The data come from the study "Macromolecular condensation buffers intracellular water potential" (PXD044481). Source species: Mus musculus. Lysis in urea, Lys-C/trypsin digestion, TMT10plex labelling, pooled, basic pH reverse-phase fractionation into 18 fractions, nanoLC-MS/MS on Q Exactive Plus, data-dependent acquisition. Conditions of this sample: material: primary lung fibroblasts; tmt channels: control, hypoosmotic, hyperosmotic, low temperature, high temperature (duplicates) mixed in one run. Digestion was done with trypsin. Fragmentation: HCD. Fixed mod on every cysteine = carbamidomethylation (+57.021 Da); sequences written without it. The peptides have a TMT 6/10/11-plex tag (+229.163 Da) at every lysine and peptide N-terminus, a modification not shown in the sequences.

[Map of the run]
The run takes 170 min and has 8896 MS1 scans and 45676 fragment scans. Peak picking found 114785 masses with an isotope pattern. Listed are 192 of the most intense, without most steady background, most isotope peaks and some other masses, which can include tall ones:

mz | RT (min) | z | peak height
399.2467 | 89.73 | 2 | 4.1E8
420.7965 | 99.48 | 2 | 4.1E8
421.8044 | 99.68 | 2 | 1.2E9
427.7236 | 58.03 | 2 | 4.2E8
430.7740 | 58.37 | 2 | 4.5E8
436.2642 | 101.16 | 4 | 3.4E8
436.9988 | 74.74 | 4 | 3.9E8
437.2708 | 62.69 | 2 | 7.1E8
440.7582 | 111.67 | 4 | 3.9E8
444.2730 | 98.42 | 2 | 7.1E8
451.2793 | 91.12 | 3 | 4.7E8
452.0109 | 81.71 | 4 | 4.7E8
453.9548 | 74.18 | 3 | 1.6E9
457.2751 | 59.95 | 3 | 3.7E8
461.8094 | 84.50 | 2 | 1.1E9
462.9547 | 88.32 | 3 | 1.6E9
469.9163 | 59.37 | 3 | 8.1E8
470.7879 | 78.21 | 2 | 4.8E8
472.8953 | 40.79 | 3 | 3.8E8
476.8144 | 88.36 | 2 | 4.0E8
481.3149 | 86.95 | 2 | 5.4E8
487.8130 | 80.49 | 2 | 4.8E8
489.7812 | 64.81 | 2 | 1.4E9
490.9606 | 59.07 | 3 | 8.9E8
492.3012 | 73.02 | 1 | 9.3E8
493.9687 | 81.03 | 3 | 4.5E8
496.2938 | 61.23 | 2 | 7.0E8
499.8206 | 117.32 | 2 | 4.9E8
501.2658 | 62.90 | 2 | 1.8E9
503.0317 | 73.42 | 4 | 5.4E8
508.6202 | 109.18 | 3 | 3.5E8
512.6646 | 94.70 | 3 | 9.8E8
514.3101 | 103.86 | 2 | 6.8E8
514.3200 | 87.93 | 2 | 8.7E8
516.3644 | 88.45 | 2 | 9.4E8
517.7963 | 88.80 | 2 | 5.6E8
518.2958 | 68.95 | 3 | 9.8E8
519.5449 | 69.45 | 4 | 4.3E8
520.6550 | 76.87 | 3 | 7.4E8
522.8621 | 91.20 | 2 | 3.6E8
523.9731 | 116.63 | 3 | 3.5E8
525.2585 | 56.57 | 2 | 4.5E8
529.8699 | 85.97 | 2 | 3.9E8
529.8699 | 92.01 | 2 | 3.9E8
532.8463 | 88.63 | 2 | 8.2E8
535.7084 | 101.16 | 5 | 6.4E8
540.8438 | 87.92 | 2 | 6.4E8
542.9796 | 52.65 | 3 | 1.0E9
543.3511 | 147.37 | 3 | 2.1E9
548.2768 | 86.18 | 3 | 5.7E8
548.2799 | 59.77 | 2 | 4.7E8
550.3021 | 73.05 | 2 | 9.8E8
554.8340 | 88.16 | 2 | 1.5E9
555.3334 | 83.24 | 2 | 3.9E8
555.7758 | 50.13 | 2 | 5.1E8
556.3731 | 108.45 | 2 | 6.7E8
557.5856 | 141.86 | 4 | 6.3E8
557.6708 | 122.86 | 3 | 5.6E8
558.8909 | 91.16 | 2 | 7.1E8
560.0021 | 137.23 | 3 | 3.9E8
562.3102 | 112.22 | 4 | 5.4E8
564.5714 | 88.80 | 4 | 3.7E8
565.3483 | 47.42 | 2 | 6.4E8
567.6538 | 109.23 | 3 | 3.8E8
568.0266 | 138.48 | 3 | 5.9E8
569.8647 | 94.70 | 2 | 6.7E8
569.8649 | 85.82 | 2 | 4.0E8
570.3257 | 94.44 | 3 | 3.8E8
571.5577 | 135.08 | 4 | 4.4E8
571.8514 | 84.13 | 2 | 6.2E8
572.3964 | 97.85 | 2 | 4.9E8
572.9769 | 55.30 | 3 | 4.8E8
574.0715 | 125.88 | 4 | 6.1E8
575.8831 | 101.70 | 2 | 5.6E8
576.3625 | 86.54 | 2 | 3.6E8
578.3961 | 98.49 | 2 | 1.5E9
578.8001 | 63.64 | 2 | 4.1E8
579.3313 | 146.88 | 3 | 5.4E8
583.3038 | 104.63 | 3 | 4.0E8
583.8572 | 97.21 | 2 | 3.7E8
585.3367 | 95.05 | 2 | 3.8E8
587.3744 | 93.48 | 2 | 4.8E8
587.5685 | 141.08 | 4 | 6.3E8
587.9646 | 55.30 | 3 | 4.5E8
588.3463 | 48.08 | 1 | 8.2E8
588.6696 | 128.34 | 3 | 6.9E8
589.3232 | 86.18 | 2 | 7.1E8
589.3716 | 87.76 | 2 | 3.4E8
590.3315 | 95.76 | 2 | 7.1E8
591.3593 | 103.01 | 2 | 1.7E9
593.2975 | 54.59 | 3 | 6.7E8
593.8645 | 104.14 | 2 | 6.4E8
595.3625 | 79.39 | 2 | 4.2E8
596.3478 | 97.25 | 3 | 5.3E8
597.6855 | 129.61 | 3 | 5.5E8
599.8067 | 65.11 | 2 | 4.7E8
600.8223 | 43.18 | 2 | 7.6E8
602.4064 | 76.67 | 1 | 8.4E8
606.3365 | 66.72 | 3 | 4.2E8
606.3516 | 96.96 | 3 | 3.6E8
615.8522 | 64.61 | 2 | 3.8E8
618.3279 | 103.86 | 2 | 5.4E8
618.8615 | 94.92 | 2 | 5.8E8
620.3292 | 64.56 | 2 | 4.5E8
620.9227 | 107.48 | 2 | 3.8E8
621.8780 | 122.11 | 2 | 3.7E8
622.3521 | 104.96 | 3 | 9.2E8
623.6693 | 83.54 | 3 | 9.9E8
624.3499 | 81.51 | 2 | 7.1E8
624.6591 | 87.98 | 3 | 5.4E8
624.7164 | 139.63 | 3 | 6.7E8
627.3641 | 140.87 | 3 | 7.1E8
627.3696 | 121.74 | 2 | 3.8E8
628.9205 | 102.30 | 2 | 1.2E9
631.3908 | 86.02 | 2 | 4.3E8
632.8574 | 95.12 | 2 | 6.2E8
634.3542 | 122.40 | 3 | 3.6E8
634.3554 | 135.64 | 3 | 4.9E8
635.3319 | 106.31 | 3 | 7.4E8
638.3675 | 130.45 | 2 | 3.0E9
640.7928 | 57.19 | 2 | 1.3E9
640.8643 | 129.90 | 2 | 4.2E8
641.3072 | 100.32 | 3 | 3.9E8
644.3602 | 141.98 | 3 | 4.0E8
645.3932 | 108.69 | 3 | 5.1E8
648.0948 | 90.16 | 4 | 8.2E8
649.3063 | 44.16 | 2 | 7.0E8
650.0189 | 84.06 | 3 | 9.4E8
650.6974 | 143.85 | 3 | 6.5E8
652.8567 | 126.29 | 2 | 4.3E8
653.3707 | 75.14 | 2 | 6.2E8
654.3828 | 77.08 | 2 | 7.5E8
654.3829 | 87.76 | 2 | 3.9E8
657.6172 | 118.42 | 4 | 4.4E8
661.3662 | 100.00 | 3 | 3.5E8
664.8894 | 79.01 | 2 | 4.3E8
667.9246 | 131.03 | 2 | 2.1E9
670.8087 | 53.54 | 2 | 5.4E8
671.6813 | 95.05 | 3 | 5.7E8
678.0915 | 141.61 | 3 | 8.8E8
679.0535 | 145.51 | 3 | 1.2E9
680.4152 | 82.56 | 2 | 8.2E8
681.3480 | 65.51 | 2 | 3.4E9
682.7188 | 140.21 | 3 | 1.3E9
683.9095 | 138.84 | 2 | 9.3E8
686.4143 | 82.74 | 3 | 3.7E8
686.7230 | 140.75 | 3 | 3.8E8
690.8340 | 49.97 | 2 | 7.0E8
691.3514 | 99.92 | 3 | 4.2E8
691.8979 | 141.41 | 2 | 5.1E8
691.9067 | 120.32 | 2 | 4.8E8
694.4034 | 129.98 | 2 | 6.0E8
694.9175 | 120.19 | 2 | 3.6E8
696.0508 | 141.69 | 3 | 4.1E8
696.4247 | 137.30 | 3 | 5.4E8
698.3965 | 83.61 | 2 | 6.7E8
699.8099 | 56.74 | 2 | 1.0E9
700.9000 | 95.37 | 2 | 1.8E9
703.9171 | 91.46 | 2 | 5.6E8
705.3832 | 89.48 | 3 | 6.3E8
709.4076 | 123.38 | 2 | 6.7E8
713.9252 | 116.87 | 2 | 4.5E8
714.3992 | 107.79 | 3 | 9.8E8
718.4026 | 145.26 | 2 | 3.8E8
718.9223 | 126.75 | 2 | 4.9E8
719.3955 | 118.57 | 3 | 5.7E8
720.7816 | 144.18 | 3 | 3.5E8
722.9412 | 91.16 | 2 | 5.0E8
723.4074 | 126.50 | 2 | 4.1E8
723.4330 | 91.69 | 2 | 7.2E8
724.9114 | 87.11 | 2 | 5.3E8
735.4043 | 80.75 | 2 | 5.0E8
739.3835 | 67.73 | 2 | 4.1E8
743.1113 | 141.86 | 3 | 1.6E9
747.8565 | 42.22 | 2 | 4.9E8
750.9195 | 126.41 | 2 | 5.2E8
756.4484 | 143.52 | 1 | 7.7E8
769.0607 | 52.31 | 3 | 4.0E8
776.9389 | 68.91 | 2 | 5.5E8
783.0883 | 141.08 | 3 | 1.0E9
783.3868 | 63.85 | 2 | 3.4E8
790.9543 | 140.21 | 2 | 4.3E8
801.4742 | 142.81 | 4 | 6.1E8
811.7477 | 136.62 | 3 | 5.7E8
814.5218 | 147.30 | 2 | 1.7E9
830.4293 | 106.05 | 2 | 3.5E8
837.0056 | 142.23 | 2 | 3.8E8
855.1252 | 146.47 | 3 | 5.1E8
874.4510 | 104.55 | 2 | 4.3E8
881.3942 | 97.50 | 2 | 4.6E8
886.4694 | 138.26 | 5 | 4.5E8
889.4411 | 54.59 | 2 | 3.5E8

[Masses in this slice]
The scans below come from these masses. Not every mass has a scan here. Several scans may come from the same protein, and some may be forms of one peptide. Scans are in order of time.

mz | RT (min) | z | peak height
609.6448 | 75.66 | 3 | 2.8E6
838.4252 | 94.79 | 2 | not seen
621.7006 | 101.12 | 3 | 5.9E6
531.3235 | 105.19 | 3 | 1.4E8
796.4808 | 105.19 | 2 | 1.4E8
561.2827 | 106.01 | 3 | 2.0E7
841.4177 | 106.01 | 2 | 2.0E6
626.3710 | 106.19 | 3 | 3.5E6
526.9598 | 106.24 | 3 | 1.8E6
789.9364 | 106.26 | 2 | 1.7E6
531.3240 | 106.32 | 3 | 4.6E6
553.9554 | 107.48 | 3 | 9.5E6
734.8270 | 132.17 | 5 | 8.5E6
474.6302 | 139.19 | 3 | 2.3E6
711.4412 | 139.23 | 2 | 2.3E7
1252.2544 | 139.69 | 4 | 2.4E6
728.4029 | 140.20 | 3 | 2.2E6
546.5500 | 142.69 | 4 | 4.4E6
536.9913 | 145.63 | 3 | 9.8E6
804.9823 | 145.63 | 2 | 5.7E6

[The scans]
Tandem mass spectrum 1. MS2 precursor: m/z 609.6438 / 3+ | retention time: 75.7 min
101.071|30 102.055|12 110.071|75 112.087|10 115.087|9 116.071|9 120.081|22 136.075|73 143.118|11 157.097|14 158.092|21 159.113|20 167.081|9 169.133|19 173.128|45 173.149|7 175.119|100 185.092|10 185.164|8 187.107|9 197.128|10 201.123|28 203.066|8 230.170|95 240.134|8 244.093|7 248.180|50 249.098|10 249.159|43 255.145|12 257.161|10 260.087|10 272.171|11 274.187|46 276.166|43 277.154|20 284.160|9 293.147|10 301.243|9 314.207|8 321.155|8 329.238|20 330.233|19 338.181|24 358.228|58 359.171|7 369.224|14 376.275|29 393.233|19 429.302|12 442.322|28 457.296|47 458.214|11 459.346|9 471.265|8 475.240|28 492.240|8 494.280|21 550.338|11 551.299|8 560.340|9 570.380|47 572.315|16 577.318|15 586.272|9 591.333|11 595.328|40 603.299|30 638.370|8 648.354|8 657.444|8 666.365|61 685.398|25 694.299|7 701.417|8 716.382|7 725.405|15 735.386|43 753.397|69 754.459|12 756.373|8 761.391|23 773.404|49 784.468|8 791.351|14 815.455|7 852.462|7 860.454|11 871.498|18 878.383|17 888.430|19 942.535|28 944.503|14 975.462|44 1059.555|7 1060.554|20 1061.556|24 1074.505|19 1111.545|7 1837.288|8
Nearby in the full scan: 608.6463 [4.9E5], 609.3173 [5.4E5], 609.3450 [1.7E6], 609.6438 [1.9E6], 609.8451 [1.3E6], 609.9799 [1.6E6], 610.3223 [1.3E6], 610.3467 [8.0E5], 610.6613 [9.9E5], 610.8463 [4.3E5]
Explained peaks:
101.071  imm Q
110.071  imm H
112.087  imm R-NH3
136.075  imm Y
158.092  y1-NH3
175.119  y1
230.170  cleaved tag
260.087  SDG internal
321.155  y2-NH3
338.181  y2
393.233  b1
458.214  y3-NH3
475.240  y3
494.280  b2
577.318  b3-H2O
586.272  y4-NH3
595.328  b3
603.299  y4
638.370  a4
648.354  b4-H2O
666.365  b4
716.382  y5
725.405  a5
735.386  b5-H2O
753.397  b5
756.373  y6-NH3
773.404  y6
852.462  b6
888.430  y7
975.462  y8
1111.545  b9
Top candidate: YTTASVSDGLQHYR
Posterior probability: 99%
Protein: E3 ubiquitin/ISG15 ligase TRIM25 (Trim25, Q61510)
Probable co-eluting peptide: VLQPSPVSPSDTDTR (3+, m/z 609.99): y2 276.166, b2 442.322, y4 492.240, b3 570.380, y6 694.299, b5 754.459, y7 791.351, y8 878.383, y10 1074.505

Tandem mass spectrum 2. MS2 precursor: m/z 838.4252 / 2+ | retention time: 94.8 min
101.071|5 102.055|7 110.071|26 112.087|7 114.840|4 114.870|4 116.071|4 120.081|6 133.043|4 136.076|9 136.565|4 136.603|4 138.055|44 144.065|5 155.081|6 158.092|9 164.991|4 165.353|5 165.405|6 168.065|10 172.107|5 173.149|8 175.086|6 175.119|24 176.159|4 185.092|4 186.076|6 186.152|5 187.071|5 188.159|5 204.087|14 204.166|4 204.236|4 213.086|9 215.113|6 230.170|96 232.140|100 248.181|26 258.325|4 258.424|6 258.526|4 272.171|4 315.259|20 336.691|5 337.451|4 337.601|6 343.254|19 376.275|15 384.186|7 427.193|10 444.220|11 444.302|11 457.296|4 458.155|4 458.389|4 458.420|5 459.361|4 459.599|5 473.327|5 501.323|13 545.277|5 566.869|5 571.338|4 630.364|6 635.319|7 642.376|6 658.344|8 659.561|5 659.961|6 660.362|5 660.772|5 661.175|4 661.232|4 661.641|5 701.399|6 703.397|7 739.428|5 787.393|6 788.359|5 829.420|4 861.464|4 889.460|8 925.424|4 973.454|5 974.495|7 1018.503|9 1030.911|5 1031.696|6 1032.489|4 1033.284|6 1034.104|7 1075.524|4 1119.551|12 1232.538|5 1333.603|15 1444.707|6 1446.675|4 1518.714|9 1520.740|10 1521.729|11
Explained peaks:
102.055  imm E
112.087  imm R-NH3
158.092  y1-NH3
175.119  y1
215.113  y2-NH3
230.170  cleaved tag
232.140  y2
315.259  a1
343.254  b1
427.193  y4-NH3
444.220  y4
444.302  b2
473.327  a3
501.323  b3
658.344  y6
703.397  b4
787.393  y7
829.420  precursor-H2O 2+
861.464  a6
889.460  b6
973.454  y9
1018.503  b7
1119.551  b8
1333.603  y12
1444.707  b11
Top candidate: ITGW[+15.9949]GEETLPDGR
Posterior probability: 90%
Protein: Tubulointerstitial nephritis antigen-like (Tinagl1, Q99JR5)

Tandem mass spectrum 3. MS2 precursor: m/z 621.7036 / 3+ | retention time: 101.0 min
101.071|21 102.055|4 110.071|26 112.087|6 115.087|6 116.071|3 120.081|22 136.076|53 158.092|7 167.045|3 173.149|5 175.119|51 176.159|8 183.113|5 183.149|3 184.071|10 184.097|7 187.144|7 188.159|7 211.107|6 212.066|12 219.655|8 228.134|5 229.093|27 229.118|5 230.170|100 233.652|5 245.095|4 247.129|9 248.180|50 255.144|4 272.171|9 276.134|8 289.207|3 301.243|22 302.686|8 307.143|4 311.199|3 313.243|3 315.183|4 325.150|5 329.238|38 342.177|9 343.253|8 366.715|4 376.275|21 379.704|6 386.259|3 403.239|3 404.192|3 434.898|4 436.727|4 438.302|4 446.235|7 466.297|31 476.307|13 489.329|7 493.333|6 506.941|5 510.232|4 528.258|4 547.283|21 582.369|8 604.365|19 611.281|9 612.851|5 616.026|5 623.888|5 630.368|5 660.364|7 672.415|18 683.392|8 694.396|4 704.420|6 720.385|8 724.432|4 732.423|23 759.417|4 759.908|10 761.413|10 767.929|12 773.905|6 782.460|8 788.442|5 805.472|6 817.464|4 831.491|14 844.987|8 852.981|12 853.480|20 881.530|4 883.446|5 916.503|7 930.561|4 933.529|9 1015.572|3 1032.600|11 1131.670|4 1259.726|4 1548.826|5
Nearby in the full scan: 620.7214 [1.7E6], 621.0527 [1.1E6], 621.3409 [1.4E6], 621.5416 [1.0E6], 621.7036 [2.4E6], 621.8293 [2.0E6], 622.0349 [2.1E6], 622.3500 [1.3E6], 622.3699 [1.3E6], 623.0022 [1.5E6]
Explained peaks:
101.071  imm Q
112.087  imm R-NH3
120.081  imm F
158.092  y1-NH3
175.119  y1
230.170  cleaved tag
301.243  a1
329.238  b1
403.239  y5 2+
404.192  FQQ internal
476.307  b2
604.365  b3
616.026  precursor-NH3 3+
630.368  y9 2+
694.396  y10 2+
732.423  b4
759.417  y11-NH3 2+
767.929  y11 2+
788.442  y5-NH3
805.472  y5
831.491  b5
844.987  b11 2+
916.503  y6-NH3
930.561  b6
933.529  y6
1015.572  y7-NH3
1032.600  y7
1131.670  y8
1259.726  y9
Top candidate: VFQQVVQASKDR
Posterior probability: 90%
Protein: Plasminogen activator inhibitor 1 (Serpine1, P22777)

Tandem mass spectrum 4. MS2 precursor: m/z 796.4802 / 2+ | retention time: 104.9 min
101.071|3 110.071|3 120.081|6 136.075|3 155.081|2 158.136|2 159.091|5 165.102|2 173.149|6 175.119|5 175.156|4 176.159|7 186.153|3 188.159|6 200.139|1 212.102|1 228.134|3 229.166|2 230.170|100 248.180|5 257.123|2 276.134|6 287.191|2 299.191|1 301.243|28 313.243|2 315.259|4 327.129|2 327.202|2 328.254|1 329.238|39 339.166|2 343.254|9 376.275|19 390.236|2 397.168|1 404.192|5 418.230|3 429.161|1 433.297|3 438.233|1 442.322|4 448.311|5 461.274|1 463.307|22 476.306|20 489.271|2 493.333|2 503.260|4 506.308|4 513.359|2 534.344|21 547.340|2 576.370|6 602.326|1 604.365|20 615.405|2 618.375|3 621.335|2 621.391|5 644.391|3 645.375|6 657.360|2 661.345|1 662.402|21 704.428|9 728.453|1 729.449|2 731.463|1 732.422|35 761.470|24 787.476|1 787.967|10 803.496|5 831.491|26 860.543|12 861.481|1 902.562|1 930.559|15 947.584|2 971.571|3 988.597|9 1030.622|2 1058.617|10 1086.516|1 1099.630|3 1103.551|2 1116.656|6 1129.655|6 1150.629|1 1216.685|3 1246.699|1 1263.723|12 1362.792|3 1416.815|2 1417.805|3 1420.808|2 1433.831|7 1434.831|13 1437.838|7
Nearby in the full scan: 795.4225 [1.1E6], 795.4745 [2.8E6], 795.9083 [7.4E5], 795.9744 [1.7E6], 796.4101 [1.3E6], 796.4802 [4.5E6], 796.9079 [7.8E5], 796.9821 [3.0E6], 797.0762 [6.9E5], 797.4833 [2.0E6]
Against scan 3, this peptide measures about 271.14 Da lighter. Shared peaks include that scan's b1, b2, b3, b4, b5 and b6. Shifted by that mass: scan 3's y6 to 662.402 (y4 here), y7 to 761.470 (y5 here), y8 to 860.543 (y6 here), y9 to 988.597 (y7 here).
Explained peaks:
101.071  imm Q
120.081  imm F
200.139  QV-CO internal
228.134  QV internal
230.170  cleaved tag
257.123  QQ internal
276.134  FQ internal
301.243  a1
327.202  QVV internal
329.238  b1
376.275  y1
404.192  FQQ internal
448.311  a2
463.307  y2
476.306  b2
503.260  FQQV internal
534.344  y3
576.370  a3
604.365  b3
644.391  y4-H2O
645.375  y4-NH3
662.402  y4
704.428  a4
732.422  b4
761.470  y5
787.476  precursor-H2O 2+
787.967  precursor-NH3 2+
803.496  a5
831.491  b5
860.543  y6
902.562  a6
930.559  b6
971.571  y7-NH3
988.597  y7
1030.622  a7
1058.617  b7
1099.630  y8-NH3
1116.656  y8
1129.655  b8
1216.685  b9
1246.699  y9-NH3
1263.723  y9
Top candidate: VFQQVVQASK
Posterior probability: 99%
Protein: Plasminogen activator inhibitor 1 (Serpine1, P22777)

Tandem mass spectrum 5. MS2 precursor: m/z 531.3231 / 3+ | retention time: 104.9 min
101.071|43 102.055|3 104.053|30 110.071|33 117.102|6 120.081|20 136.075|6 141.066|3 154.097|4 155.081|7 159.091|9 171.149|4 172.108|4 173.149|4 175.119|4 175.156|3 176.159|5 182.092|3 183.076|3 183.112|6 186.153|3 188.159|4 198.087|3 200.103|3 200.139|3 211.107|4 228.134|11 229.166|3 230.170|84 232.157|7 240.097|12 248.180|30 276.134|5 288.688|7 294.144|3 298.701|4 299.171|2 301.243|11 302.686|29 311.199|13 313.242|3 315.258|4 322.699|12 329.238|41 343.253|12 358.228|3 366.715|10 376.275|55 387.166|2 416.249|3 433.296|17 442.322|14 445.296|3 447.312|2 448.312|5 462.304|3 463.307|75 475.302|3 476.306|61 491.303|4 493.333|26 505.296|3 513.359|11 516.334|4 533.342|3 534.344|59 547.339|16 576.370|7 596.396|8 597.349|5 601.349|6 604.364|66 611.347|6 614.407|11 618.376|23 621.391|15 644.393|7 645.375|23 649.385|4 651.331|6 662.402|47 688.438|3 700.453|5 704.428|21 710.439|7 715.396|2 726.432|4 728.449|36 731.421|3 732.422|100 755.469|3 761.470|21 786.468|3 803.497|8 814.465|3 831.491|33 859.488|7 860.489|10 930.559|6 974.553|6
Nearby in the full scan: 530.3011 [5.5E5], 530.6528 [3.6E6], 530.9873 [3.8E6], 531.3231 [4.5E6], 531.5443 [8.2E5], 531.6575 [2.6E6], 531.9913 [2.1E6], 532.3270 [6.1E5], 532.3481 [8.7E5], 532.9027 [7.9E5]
The same neutral mass as scan 4, in a different charge state and at about the same time. Shared peaks include that scan's b4, b5, b6, y1, y2, y3, y4 and y5.
Explained peaks:
101.071  imm Q
120.081  imm F
172.108  QA-CO internal
200.103  QA internal
200.139  QV-CO internal
228.134  QV internal
230.170  cleaved tag
232.157  y2 2+
276.134  FQ internal
299.171  VQA internal
301.243  a1
322.699  y4-H2O 2+
329.238  b1
376.275  y1
445.296  y2-H2O
448.312  a2
463.307  y2
476.306  b2
516.334  y3-H2O
534.344  y3
576.370  a3
604.364  b3
644.393  y4-H2O
645.375  y4-NH3
662.402  y4
704.428  a4
715.396  b4-NH3
732.422  b4
761.470  y5
803.497  a5
814.465  b5-NH3
831.491  b5
930.559  b6
Top candidate: VFQQVVQASK
Posterior probability: 99%
Protein: Plasminogen activator inhibitor 1 (Serpine1, P22777)

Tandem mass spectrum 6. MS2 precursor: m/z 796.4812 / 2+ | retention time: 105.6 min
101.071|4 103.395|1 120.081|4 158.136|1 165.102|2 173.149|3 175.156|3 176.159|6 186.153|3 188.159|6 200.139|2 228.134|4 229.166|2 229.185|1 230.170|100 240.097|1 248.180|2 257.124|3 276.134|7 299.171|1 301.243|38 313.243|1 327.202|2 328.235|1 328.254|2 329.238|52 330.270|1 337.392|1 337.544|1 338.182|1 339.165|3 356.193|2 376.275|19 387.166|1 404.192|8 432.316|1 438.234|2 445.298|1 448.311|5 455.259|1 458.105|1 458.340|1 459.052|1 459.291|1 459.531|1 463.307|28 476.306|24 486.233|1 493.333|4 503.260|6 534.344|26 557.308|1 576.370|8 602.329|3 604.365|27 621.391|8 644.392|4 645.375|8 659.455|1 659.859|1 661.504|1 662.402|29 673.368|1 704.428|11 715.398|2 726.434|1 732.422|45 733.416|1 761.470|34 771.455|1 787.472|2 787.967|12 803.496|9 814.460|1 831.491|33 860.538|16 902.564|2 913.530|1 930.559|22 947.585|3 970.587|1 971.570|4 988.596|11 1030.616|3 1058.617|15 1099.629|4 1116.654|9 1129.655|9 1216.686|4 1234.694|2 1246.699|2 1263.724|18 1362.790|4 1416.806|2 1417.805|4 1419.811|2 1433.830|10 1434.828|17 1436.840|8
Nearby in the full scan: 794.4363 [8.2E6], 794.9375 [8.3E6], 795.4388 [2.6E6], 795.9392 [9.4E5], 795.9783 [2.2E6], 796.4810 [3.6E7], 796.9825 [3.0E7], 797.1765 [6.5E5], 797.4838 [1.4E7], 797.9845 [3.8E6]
The same neutral mass as scan 5, in a different charge state. Recurring here: scan 5's b4, b5, b6, y1, y2, y3, y4 and y5.
Explained peaks:
101.071  imm Q
120.081  imm F
200.139  QV-CO internal
228.134  QV internal
230.170  cleaved tag
257.124  QQ internal
276.134  FQ internal
299.171  VQA internal
301.243  a1
327.202  QVV internal
329.238  b1
356.193  QQV internal
376.275  y1
404.192  FQQ internal
445.298  y2-H2O
448.311  a2
455.259  QQVV internal
463.307  y2
476.306  b2
503.260  FQQV internal
534.344  y3
576.370  a3
604.365  b3
644.392  y4-H2O
645.375  y4-NH3
662.402  y4
704.428  a4
715.398  b4-NH3
732.422  b4
761.470  y5
787.472  precursor-H2O 2+
787.967  precursor-NH3 2+
803.496  a5
814.460  b5-NH3
831.491  b5
860.538  y6
902.564  a6
913.530  b6-NH3
930.559  b6
970.587  y7-H2O
971.570  y7-NH3
988.596  y7
1030.616  a7
1058.617  b7
1099.629  y8-NH3
1116.654  y8
1129.655  b8
1216.686  b9
1246.699  y9-NH3
1263.724  y9
Top candidate: VFQQVVQASK
Posterior probability: 99%
Protein: Plasminogen activator inhibitor 1 (Serpine1, P22777)

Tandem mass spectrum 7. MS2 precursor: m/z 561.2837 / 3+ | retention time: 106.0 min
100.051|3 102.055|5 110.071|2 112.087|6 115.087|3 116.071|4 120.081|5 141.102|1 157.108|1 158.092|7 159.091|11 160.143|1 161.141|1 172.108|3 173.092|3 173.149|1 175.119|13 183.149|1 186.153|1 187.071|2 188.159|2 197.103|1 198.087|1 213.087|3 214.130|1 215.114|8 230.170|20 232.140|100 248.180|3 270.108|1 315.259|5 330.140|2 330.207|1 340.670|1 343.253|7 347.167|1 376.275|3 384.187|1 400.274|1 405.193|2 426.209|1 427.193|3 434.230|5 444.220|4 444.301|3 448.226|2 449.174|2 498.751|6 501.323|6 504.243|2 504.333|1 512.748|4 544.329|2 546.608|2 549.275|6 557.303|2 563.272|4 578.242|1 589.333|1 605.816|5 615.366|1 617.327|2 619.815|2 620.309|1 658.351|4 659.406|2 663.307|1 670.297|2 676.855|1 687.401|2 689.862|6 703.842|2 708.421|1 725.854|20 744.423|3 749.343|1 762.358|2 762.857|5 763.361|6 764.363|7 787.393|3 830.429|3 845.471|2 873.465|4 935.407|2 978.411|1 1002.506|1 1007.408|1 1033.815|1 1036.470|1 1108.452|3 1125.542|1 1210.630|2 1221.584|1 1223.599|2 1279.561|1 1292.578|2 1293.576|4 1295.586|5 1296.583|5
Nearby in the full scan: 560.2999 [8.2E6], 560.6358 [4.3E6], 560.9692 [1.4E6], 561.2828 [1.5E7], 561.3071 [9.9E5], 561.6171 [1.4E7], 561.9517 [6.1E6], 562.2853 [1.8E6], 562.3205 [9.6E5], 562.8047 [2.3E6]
Compared with scan 2, the neutral mass is about 5.99 Da heavier. Recurring here: that scan's b1, b2, b3, y1, y2, y4 and y6. Moved by the same mass: that scan's b8 to 1125.542.
Explained peaks:
102.055  imm E
112.087  imm R-NH3
157.108  y1-H2O
158.092  y1-NH3
159.091  imm W
175.119  y1
187.071  GE internal
213.087  PD internal
214.130  y2-H2O
215.114  y2-NH3
230.170  cleaved tag
232.140  y2
270.108  PDG internal
315.259  a1
330.140  y3-NH3
343.253  b1
347.167  y3
405.193  y7 2+
426.209  y4-H2O
427.193  y4-NH3
444.220  y4
444.301  b2
501.323  b3
557.303  y5
658.351  y6
659.406  a4
670.297  y12 2+
687.401  b4
744.423  b5
845.471  a6
873.465  b6
978.411  y9-NH3
1125.542  b8
Top candidate: ITGWGEETLPDGR and a sodium ion in place of a proton (+21.982 Da), position not fixed by the fragments
Posterior probability: 90%
Protein: Tubulointerstitial nephritis antigen-like (Tinagl1, Q99JR5)

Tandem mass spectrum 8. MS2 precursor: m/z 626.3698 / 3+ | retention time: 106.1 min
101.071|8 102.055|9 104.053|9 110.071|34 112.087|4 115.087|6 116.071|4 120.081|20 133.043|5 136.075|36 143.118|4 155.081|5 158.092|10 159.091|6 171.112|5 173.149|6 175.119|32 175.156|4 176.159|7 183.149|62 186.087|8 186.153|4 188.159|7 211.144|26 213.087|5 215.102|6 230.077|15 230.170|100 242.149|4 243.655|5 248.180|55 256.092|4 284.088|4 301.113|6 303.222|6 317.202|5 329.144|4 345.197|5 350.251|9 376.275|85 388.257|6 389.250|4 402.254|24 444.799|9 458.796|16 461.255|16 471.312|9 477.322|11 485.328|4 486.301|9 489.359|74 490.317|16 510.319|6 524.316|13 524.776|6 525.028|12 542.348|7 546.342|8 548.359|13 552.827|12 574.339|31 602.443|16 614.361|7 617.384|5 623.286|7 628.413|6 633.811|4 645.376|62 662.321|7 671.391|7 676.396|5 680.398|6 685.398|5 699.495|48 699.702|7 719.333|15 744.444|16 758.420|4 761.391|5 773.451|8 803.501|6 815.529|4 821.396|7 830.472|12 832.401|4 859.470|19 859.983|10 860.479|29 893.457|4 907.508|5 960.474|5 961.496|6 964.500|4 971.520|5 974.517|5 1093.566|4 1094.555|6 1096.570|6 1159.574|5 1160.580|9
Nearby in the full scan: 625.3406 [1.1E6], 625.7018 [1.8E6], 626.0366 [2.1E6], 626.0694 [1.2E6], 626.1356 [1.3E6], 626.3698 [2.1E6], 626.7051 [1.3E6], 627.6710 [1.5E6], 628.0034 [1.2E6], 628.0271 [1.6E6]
Explained peaks:
102.055  imm E
104.053  imm M
159.091  imm W
230.170  cleaved tag
317.202  b1
376.275  y1
402.254  b3 2+
458.796  b4 2+
490.317  y2
524.316  b5 2+
552.827  b6 2+
676.396  y3
773.451  y4
803.501  b3
830.472  y5
Top candidate: SKELMGPWNK
Posterior probability: 99%
Protein: Plasminogen activator inhibitor 1 (Serpine1, P22777)

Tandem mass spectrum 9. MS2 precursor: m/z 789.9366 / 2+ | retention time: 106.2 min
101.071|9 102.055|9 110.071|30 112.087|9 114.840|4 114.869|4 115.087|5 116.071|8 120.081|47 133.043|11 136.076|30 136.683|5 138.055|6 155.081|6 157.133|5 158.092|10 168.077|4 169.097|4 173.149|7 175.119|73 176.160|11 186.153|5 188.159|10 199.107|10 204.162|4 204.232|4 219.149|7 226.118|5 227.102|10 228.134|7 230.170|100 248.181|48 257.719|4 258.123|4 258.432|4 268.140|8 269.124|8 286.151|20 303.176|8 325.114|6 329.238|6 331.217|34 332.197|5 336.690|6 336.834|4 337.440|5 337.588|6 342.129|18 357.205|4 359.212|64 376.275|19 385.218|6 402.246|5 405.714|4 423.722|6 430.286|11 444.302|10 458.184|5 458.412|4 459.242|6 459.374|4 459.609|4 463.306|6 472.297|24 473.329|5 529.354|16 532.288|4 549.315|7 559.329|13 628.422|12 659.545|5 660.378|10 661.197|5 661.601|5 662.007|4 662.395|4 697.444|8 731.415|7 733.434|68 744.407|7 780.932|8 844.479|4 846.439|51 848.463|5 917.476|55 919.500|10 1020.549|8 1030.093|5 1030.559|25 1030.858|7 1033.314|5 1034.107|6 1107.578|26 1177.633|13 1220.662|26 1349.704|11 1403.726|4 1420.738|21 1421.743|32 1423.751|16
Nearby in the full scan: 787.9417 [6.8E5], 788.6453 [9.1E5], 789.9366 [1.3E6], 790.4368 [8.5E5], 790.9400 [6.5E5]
Explained peaks:
101.071  imm Q
102.055  imm E
112.087  imm R-NH3
120.081  imm F
158.092  y1-NH3
175.119  y1
228.134  VQ internal
230.170  cleaved tag
286.151  y2-NH3
303.176  y2
331.217  a1
332.197  AIF internal
359.212  b1
385.218  y3-NH3
402.246  y3
444.302  a2
472.297  b2
532.288  y4-NH3
549.315  y4
559.329  b3
660.378  b4
662.395  y5
731.415  b5
733.434  y6
780.932  precursor-H2O 2+
846.439  b6
848.463  y7
917.476  b7
919.500  y8
1020.549  y9
1030.559  b8
1107.578  y10
1177.633  b9
1220.662  y11
Top candidate: EISTADAIFVQR
Posterior probability: 99%
Protein: Plasminogen activator inhibitor 1 (Serpine1, P22777)

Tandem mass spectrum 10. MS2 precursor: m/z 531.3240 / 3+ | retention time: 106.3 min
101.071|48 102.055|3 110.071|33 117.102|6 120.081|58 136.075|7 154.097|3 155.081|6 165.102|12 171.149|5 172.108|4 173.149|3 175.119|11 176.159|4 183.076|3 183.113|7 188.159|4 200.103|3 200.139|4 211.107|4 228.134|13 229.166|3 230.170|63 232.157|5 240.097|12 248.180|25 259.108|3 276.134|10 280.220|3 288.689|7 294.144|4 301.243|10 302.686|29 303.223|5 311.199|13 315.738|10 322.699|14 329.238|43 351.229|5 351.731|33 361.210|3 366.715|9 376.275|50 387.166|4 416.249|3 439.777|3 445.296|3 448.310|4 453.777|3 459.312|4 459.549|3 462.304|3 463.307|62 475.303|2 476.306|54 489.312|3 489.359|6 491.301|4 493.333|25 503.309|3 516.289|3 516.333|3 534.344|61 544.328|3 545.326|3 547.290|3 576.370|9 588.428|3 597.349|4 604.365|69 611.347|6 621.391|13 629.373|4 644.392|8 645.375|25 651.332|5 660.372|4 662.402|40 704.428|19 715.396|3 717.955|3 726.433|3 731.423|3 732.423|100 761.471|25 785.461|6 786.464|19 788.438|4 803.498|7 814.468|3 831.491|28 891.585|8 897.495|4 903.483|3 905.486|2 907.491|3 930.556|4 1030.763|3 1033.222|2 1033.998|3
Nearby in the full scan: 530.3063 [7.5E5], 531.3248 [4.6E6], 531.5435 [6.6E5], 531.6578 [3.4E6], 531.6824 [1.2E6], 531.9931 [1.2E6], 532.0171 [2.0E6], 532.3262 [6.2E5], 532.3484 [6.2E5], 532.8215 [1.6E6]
The same neutral mass as scan 6, at another charge. The peaks in common include scan 6's b4, b5, b6, y1, y2, y3, y4 and y5.
Explained peaks:
101.071  imm Q
120.081  imm F
172.108  QA-CO internal
200.103  QA internal
200.139  QV-CO internal
228.134  QV internal
230.170  cleaved tag
232.157  y2 2+
276.134  FQ internal
301.243  a1
322.699  y4-H2O 2+
329.238  b1
376.275  y1
445.296  y2-H2O
448.310  a2
463.307  y2
476.306  b2
516.333  y3-H2O
534.344  y3
576.370  a3
604.365  b3
644.392  y4-H2O
645.375  y4-NH3
662.402  y4
704.428  a4
715.396  b4-NH3
732.423  b4
761.471  y5
803.498  a5
814.468  b5-NH3
831.491  b5
930.556  b6
Top candidate: VFQQVVQASK
Posterior probability: 99%
Protein: Plasminogen activator inhibitor 1 (Serpine1, P22777)

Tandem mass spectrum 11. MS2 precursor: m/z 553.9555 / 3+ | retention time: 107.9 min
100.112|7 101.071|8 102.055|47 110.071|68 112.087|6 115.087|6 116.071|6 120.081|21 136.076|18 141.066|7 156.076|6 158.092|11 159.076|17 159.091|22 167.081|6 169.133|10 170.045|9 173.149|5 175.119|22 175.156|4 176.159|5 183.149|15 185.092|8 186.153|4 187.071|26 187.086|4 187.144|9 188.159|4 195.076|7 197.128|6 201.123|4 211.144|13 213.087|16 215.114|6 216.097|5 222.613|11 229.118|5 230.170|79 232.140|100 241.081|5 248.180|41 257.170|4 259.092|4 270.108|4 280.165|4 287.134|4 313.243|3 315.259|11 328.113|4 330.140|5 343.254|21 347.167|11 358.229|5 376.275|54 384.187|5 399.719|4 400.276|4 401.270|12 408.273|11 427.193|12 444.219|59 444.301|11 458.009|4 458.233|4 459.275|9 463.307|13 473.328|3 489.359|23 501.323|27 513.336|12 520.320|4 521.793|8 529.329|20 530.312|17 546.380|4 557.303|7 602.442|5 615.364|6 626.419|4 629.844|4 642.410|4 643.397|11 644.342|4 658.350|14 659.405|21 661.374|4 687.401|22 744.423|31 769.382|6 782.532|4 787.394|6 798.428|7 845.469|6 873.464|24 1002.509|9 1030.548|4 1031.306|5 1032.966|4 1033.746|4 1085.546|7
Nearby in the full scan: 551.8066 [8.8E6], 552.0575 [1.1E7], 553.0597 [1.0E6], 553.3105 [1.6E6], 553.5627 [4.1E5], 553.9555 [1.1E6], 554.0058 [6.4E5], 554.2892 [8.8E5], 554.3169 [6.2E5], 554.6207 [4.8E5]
Relative to scan 2, the neutral mass is about 15.99 Da lighter. The peaks in common include that scan's b1, b2, b3, y1, y2, y4, y6 and y7. Moved by the same mass: scan 2's b4 to 687.401, b6 to 873.464, b7 to 1002.509.
Explained peaks:
102.055  imm E
112.087  imm R-NH3
158.092  y1-NH3
159.091  imm W
175.119  y1
215.114  y2-NH3
222.613  y4 2+
230.170  cleaved tag
232.140  y2
270.108  PDG internal
315.259  a1
330.140  y3-NH3
343.254  b1
347.167  y3
427.193  y4-NH3
444.219  y4
444.301  b2
473.328  a3
501.323  b3
557.303  y5
658.350  y6
659.405  a4
687.401  b4
744.423  b5
769.382  y7-H2O
787.394  y7
845.469  a6
873.464  b6
1002.509  b7
1085.546  b8-H2O
Top candidate: ITGWGEETLPDGR
Posterior probability: 99%
Protein: Tubulointerstitial nephritis antigen-like (Tinagl1, Q99JR5)

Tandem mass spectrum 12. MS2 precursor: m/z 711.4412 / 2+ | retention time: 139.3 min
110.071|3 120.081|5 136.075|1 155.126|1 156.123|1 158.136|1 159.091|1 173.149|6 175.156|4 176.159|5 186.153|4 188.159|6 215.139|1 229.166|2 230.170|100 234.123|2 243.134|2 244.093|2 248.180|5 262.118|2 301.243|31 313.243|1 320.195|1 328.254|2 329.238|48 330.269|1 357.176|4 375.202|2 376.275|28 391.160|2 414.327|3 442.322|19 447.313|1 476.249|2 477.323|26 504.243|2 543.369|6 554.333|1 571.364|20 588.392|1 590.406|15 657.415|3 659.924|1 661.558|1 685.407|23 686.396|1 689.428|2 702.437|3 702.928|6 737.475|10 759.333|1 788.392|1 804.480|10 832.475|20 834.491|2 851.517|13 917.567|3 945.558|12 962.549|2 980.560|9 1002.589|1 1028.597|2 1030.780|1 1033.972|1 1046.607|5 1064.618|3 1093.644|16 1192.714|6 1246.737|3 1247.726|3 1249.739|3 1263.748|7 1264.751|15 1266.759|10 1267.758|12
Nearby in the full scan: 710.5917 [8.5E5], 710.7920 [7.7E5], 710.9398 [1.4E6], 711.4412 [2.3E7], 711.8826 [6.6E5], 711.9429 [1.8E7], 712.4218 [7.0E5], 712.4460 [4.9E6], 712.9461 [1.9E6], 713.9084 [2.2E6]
Explained peaks:
120.081  imm F
215.139  LT internal
230.170  cleaved tag
234.123  NF-CO internal
243.134  LE internal
244.093  EN internal
262.118  NF internal
301.243  a1
329.238  b1
357.176  LEN internal
375.202  NFL internal
376.275  y1
391.160  ENF internal
414.327  a2
442.322  b2
476.249  NFLT internal
477.323  y2
504.243  LENF internal
543.369  a3
571.364  b3
590.406  y3
657.415  a4
685.407  b4
702.437  precursor-H2O 2+
702.928  precursor-NH3 2+
737.475  y4
804.480  a5
832.475  b5
834.491  y5-NH3
851.517  y5
917.567  a6
945.558  b6
962.549  y6-H2O
980.560  y6
1028.597  b7-H2O
1046.607  b7
1093.644  y7
Top candidate: VLENFLTK
Posterior probability: 99%
Protein: E3 ubiquitin/ISG15 ligase TRIM25 (Trim25, Q61510)

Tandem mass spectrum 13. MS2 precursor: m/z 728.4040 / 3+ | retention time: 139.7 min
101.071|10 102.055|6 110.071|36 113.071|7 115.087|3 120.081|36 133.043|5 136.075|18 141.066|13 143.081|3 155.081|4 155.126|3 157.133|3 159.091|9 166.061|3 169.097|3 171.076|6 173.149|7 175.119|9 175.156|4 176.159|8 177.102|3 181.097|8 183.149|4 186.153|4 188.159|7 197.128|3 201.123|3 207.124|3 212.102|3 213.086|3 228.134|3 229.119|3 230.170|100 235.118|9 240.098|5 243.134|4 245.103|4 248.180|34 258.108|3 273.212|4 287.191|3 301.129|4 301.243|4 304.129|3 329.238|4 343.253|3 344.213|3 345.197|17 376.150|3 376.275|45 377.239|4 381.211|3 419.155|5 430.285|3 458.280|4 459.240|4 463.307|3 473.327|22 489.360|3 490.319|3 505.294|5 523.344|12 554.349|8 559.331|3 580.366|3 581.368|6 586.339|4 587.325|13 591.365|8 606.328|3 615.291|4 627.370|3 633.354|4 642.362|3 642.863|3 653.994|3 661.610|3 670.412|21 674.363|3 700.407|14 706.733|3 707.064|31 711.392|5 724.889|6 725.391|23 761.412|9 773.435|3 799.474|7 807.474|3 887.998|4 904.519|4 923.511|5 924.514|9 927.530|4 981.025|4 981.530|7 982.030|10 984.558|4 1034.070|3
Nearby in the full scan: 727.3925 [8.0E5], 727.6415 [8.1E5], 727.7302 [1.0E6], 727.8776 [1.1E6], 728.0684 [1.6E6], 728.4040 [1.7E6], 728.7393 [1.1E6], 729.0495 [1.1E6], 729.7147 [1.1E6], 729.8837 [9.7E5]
Explained peaks:
101.071  imm Q
102.055  imm E
110.071  imm H
120.081  imm F
230.170  cleaved tag
345.197  b1
376.275  y1
430.285  a2
458.280  b2
523.344  y2
559.331  a3
587.325  b3
670.412  y3
700.407  b4
706.733  precursor-CH4SO 3+
707.064  precursor-CH4SO 3+ isotope
799.474  b5
807.474  y4
904.519  y5
927.530  b6
984.558  b7
Top candidate: DLELVQGFM[+15.9949]PHFFK isolated at M+1
Posterior probability: 90%
Protein: Plasminogen activator inhibitor 1 (Serpine1, P22777)

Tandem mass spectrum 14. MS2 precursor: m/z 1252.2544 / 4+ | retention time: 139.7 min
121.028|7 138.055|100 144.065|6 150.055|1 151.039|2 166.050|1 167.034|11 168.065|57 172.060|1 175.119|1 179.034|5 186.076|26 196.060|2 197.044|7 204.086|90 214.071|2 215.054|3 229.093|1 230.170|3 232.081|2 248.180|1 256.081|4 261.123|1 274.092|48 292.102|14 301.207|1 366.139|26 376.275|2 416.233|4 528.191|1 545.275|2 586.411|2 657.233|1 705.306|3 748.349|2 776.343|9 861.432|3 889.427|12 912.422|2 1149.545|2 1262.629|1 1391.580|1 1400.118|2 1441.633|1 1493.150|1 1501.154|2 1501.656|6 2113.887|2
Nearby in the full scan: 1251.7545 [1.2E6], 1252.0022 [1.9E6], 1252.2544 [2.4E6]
Explained peaks: none made
Top candidate: unidentified

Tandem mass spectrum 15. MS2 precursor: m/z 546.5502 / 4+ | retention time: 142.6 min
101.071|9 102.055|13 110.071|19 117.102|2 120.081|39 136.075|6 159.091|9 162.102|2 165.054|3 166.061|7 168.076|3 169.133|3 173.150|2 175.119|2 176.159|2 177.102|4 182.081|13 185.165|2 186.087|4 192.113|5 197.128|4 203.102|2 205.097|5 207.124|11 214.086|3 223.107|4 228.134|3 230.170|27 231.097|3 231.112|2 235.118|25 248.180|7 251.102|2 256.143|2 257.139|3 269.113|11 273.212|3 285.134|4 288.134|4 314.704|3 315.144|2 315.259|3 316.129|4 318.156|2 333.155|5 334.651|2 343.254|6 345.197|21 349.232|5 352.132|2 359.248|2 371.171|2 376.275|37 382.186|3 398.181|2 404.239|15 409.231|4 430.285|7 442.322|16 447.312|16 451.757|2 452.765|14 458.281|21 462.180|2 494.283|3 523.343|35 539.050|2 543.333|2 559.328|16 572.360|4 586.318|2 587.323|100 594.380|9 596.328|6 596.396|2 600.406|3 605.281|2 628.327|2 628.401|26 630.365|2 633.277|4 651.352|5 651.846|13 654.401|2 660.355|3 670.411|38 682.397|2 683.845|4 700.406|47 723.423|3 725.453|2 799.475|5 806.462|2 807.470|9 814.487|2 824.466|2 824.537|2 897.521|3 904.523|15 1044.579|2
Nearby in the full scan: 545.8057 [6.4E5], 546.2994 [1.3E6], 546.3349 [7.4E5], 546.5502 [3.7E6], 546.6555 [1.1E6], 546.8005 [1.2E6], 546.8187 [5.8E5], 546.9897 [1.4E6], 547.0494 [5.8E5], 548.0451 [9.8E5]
Explained peaks:
101.071  imm Q
102.055  imm E
110.071  imm H
120.081  imm F
177.102  GF-CO internal
186.087  QG internal
205.097  GF internal
207.124  PH-CO internal
228.134  VQ internal
230.170  cleaved tag
235.118  PH internal
257.139  HF-CO internal
285.134  HF internal
333.155  QGF internal
345.197  b1
352.132  GFM[+15.9949] internal
359.248  y1-NH3
376.275  y1
382.186  PHF internal
404.239  y4 2+
430.285  a2
452.765  y5 2+
458.281  b2
523.343  y2
559.328  a3
587.323  b3
596.328  y8-CH4SO 2+
628.327  y8 2+
670.411  y3
682.397  b4-H2O
683.845  y9-NH3 2+
700.406  b4
799.475  b5
807.470  y4
904.523  y5
Top candidate: DLELVQGFM[+15.9949]PHFFK isolated at M+1
Posterior probability: 99%
Protein: Plasminogen activator inhibitor 1 (Serpine1, P22777)

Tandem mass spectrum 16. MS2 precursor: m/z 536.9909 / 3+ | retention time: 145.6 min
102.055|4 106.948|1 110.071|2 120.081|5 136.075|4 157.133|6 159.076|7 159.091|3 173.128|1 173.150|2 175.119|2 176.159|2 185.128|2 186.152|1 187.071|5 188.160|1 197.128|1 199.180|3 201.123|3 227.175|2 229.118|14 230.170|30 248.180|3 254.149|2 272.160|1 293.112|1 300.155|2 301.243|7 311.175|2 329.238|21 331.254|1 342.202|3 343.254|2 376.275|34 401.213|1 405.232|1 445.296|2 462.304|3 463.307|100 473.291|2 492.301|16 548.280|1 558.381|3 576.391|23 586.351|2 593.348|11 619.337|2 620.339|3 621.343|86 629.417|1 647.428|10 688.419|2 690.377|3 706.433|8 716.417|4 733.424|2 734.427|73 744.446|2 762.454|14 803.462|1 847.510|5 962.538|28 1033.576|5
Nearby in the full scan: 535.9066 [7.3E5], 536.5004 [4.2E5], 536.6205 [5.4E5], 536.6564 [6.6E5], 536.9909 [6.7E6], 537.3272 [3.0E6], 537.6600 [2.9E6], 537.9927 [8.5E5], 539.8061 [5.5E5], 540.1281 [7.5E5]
Explained peaks:
102.055  imm E
136.075  imm Y
157.133  AL-CO internal
159.076  DA-CO internal
173.128  LS-CO internal
185.128  AL internal
187.071  DA internal
199.180  LI-CO internal
201.123  LS internal
227.175  LI internal
229.118  ID internal
230.170  cleaved tag
254.149  ALS-H2O internal
272.160  ALS internal
293.112  YE internal
300.155  IDA internal
301.243  a1
329.238  b1
342.202  LID internal
376.275  y1
445.296  y2-H2O
463.307  y2
492.301  b2
558.381  y3-H2O
576.391  y3
593.348  a3
621.343  b3
629.417  y4-H2O
647.428  y4
706.433  a4
716.417  b4-H2O
734.427  b4
744.446  y5-H2O
762.454  y5
847.510  b5
962.538  b6
1033.576  b7
Top candidate: VYELIDALSK
Posterior probability: 99%
Protein: Rabenosyn-5 (Rbsn, Q80Y56)

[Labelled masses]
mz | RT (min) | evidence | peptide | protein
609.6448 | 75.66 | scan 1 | YTTASVSDGLQHYR | Trim25
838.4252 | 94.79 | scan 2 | ITGW[+15.9949]GEETLPDGR | Tinagl1
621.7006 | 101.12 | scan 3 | VFQQVVQASKDR | Serpine1
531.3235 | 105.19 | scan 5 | VFQQVVQASK | Serpine1
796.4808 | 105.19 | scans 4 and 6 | VFQQVVQASK | Serpine1
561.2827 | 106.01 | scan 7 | ITGWGEETLPDGR with a sodium ion in place of a proton (+21.982 Da) (unlocalised) | Tinagl1
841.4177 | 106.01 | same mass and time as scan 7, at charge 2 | ITGWGEETLPDGR + a sodium ion in place of a proton (+21.982 Da) (site open) | Tinagl1
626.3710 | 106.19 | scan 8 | SKELMGPWNK | Serpine1
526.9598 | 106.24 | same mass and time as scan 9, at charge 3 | EISTADAIFVQR | Serpine1
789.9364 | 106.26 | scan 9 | EISTADAIFVQR | Serpine1
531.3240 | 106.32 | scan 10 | VFQQVVQASK | Serpine1
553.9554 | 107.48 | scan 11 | ITGWGEETLPDGR | Tinagl1
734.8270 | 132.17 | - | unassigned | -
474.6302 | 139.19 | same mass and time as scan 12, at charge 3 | VLENFLTK | Trim25
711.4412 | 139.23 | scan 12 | VLENFLTK | Trim25
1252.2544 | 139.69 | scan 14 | unassigned | -
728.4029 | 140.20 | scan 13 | DLELVQGFM[+15.9949]PHFFK isolated at M+1 | Serpine1
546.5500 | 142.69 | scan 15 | DLELVQGFM[+15.9949]PHFFK isolated at M+1 | Serpine1
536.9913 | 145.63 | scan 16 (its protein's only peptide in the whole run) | VYELIDALSK | Rbsn (rests on one peptide)
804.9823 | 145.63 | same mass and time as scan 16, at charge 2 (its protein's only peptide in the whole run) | VYELIDALSK | Rbsn (rests on one peptide)

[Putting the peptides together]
- Scans 1 and 12: 2 peptides of E3 ubiquitin/ISG15 ligase TRIM25 (Trim25, Q61510). These scans cover residues 445-452 and 481-494 of its 634 residues.
- Scans 3, 4, 5, 6, 8, 9, 10, 13 and 15: 5 peptides of Plasminogen activator inhibitor 1 (Serpine1, P22777). These scans cover residues 42-53, 102-111 and 113-138 of its 402 residues.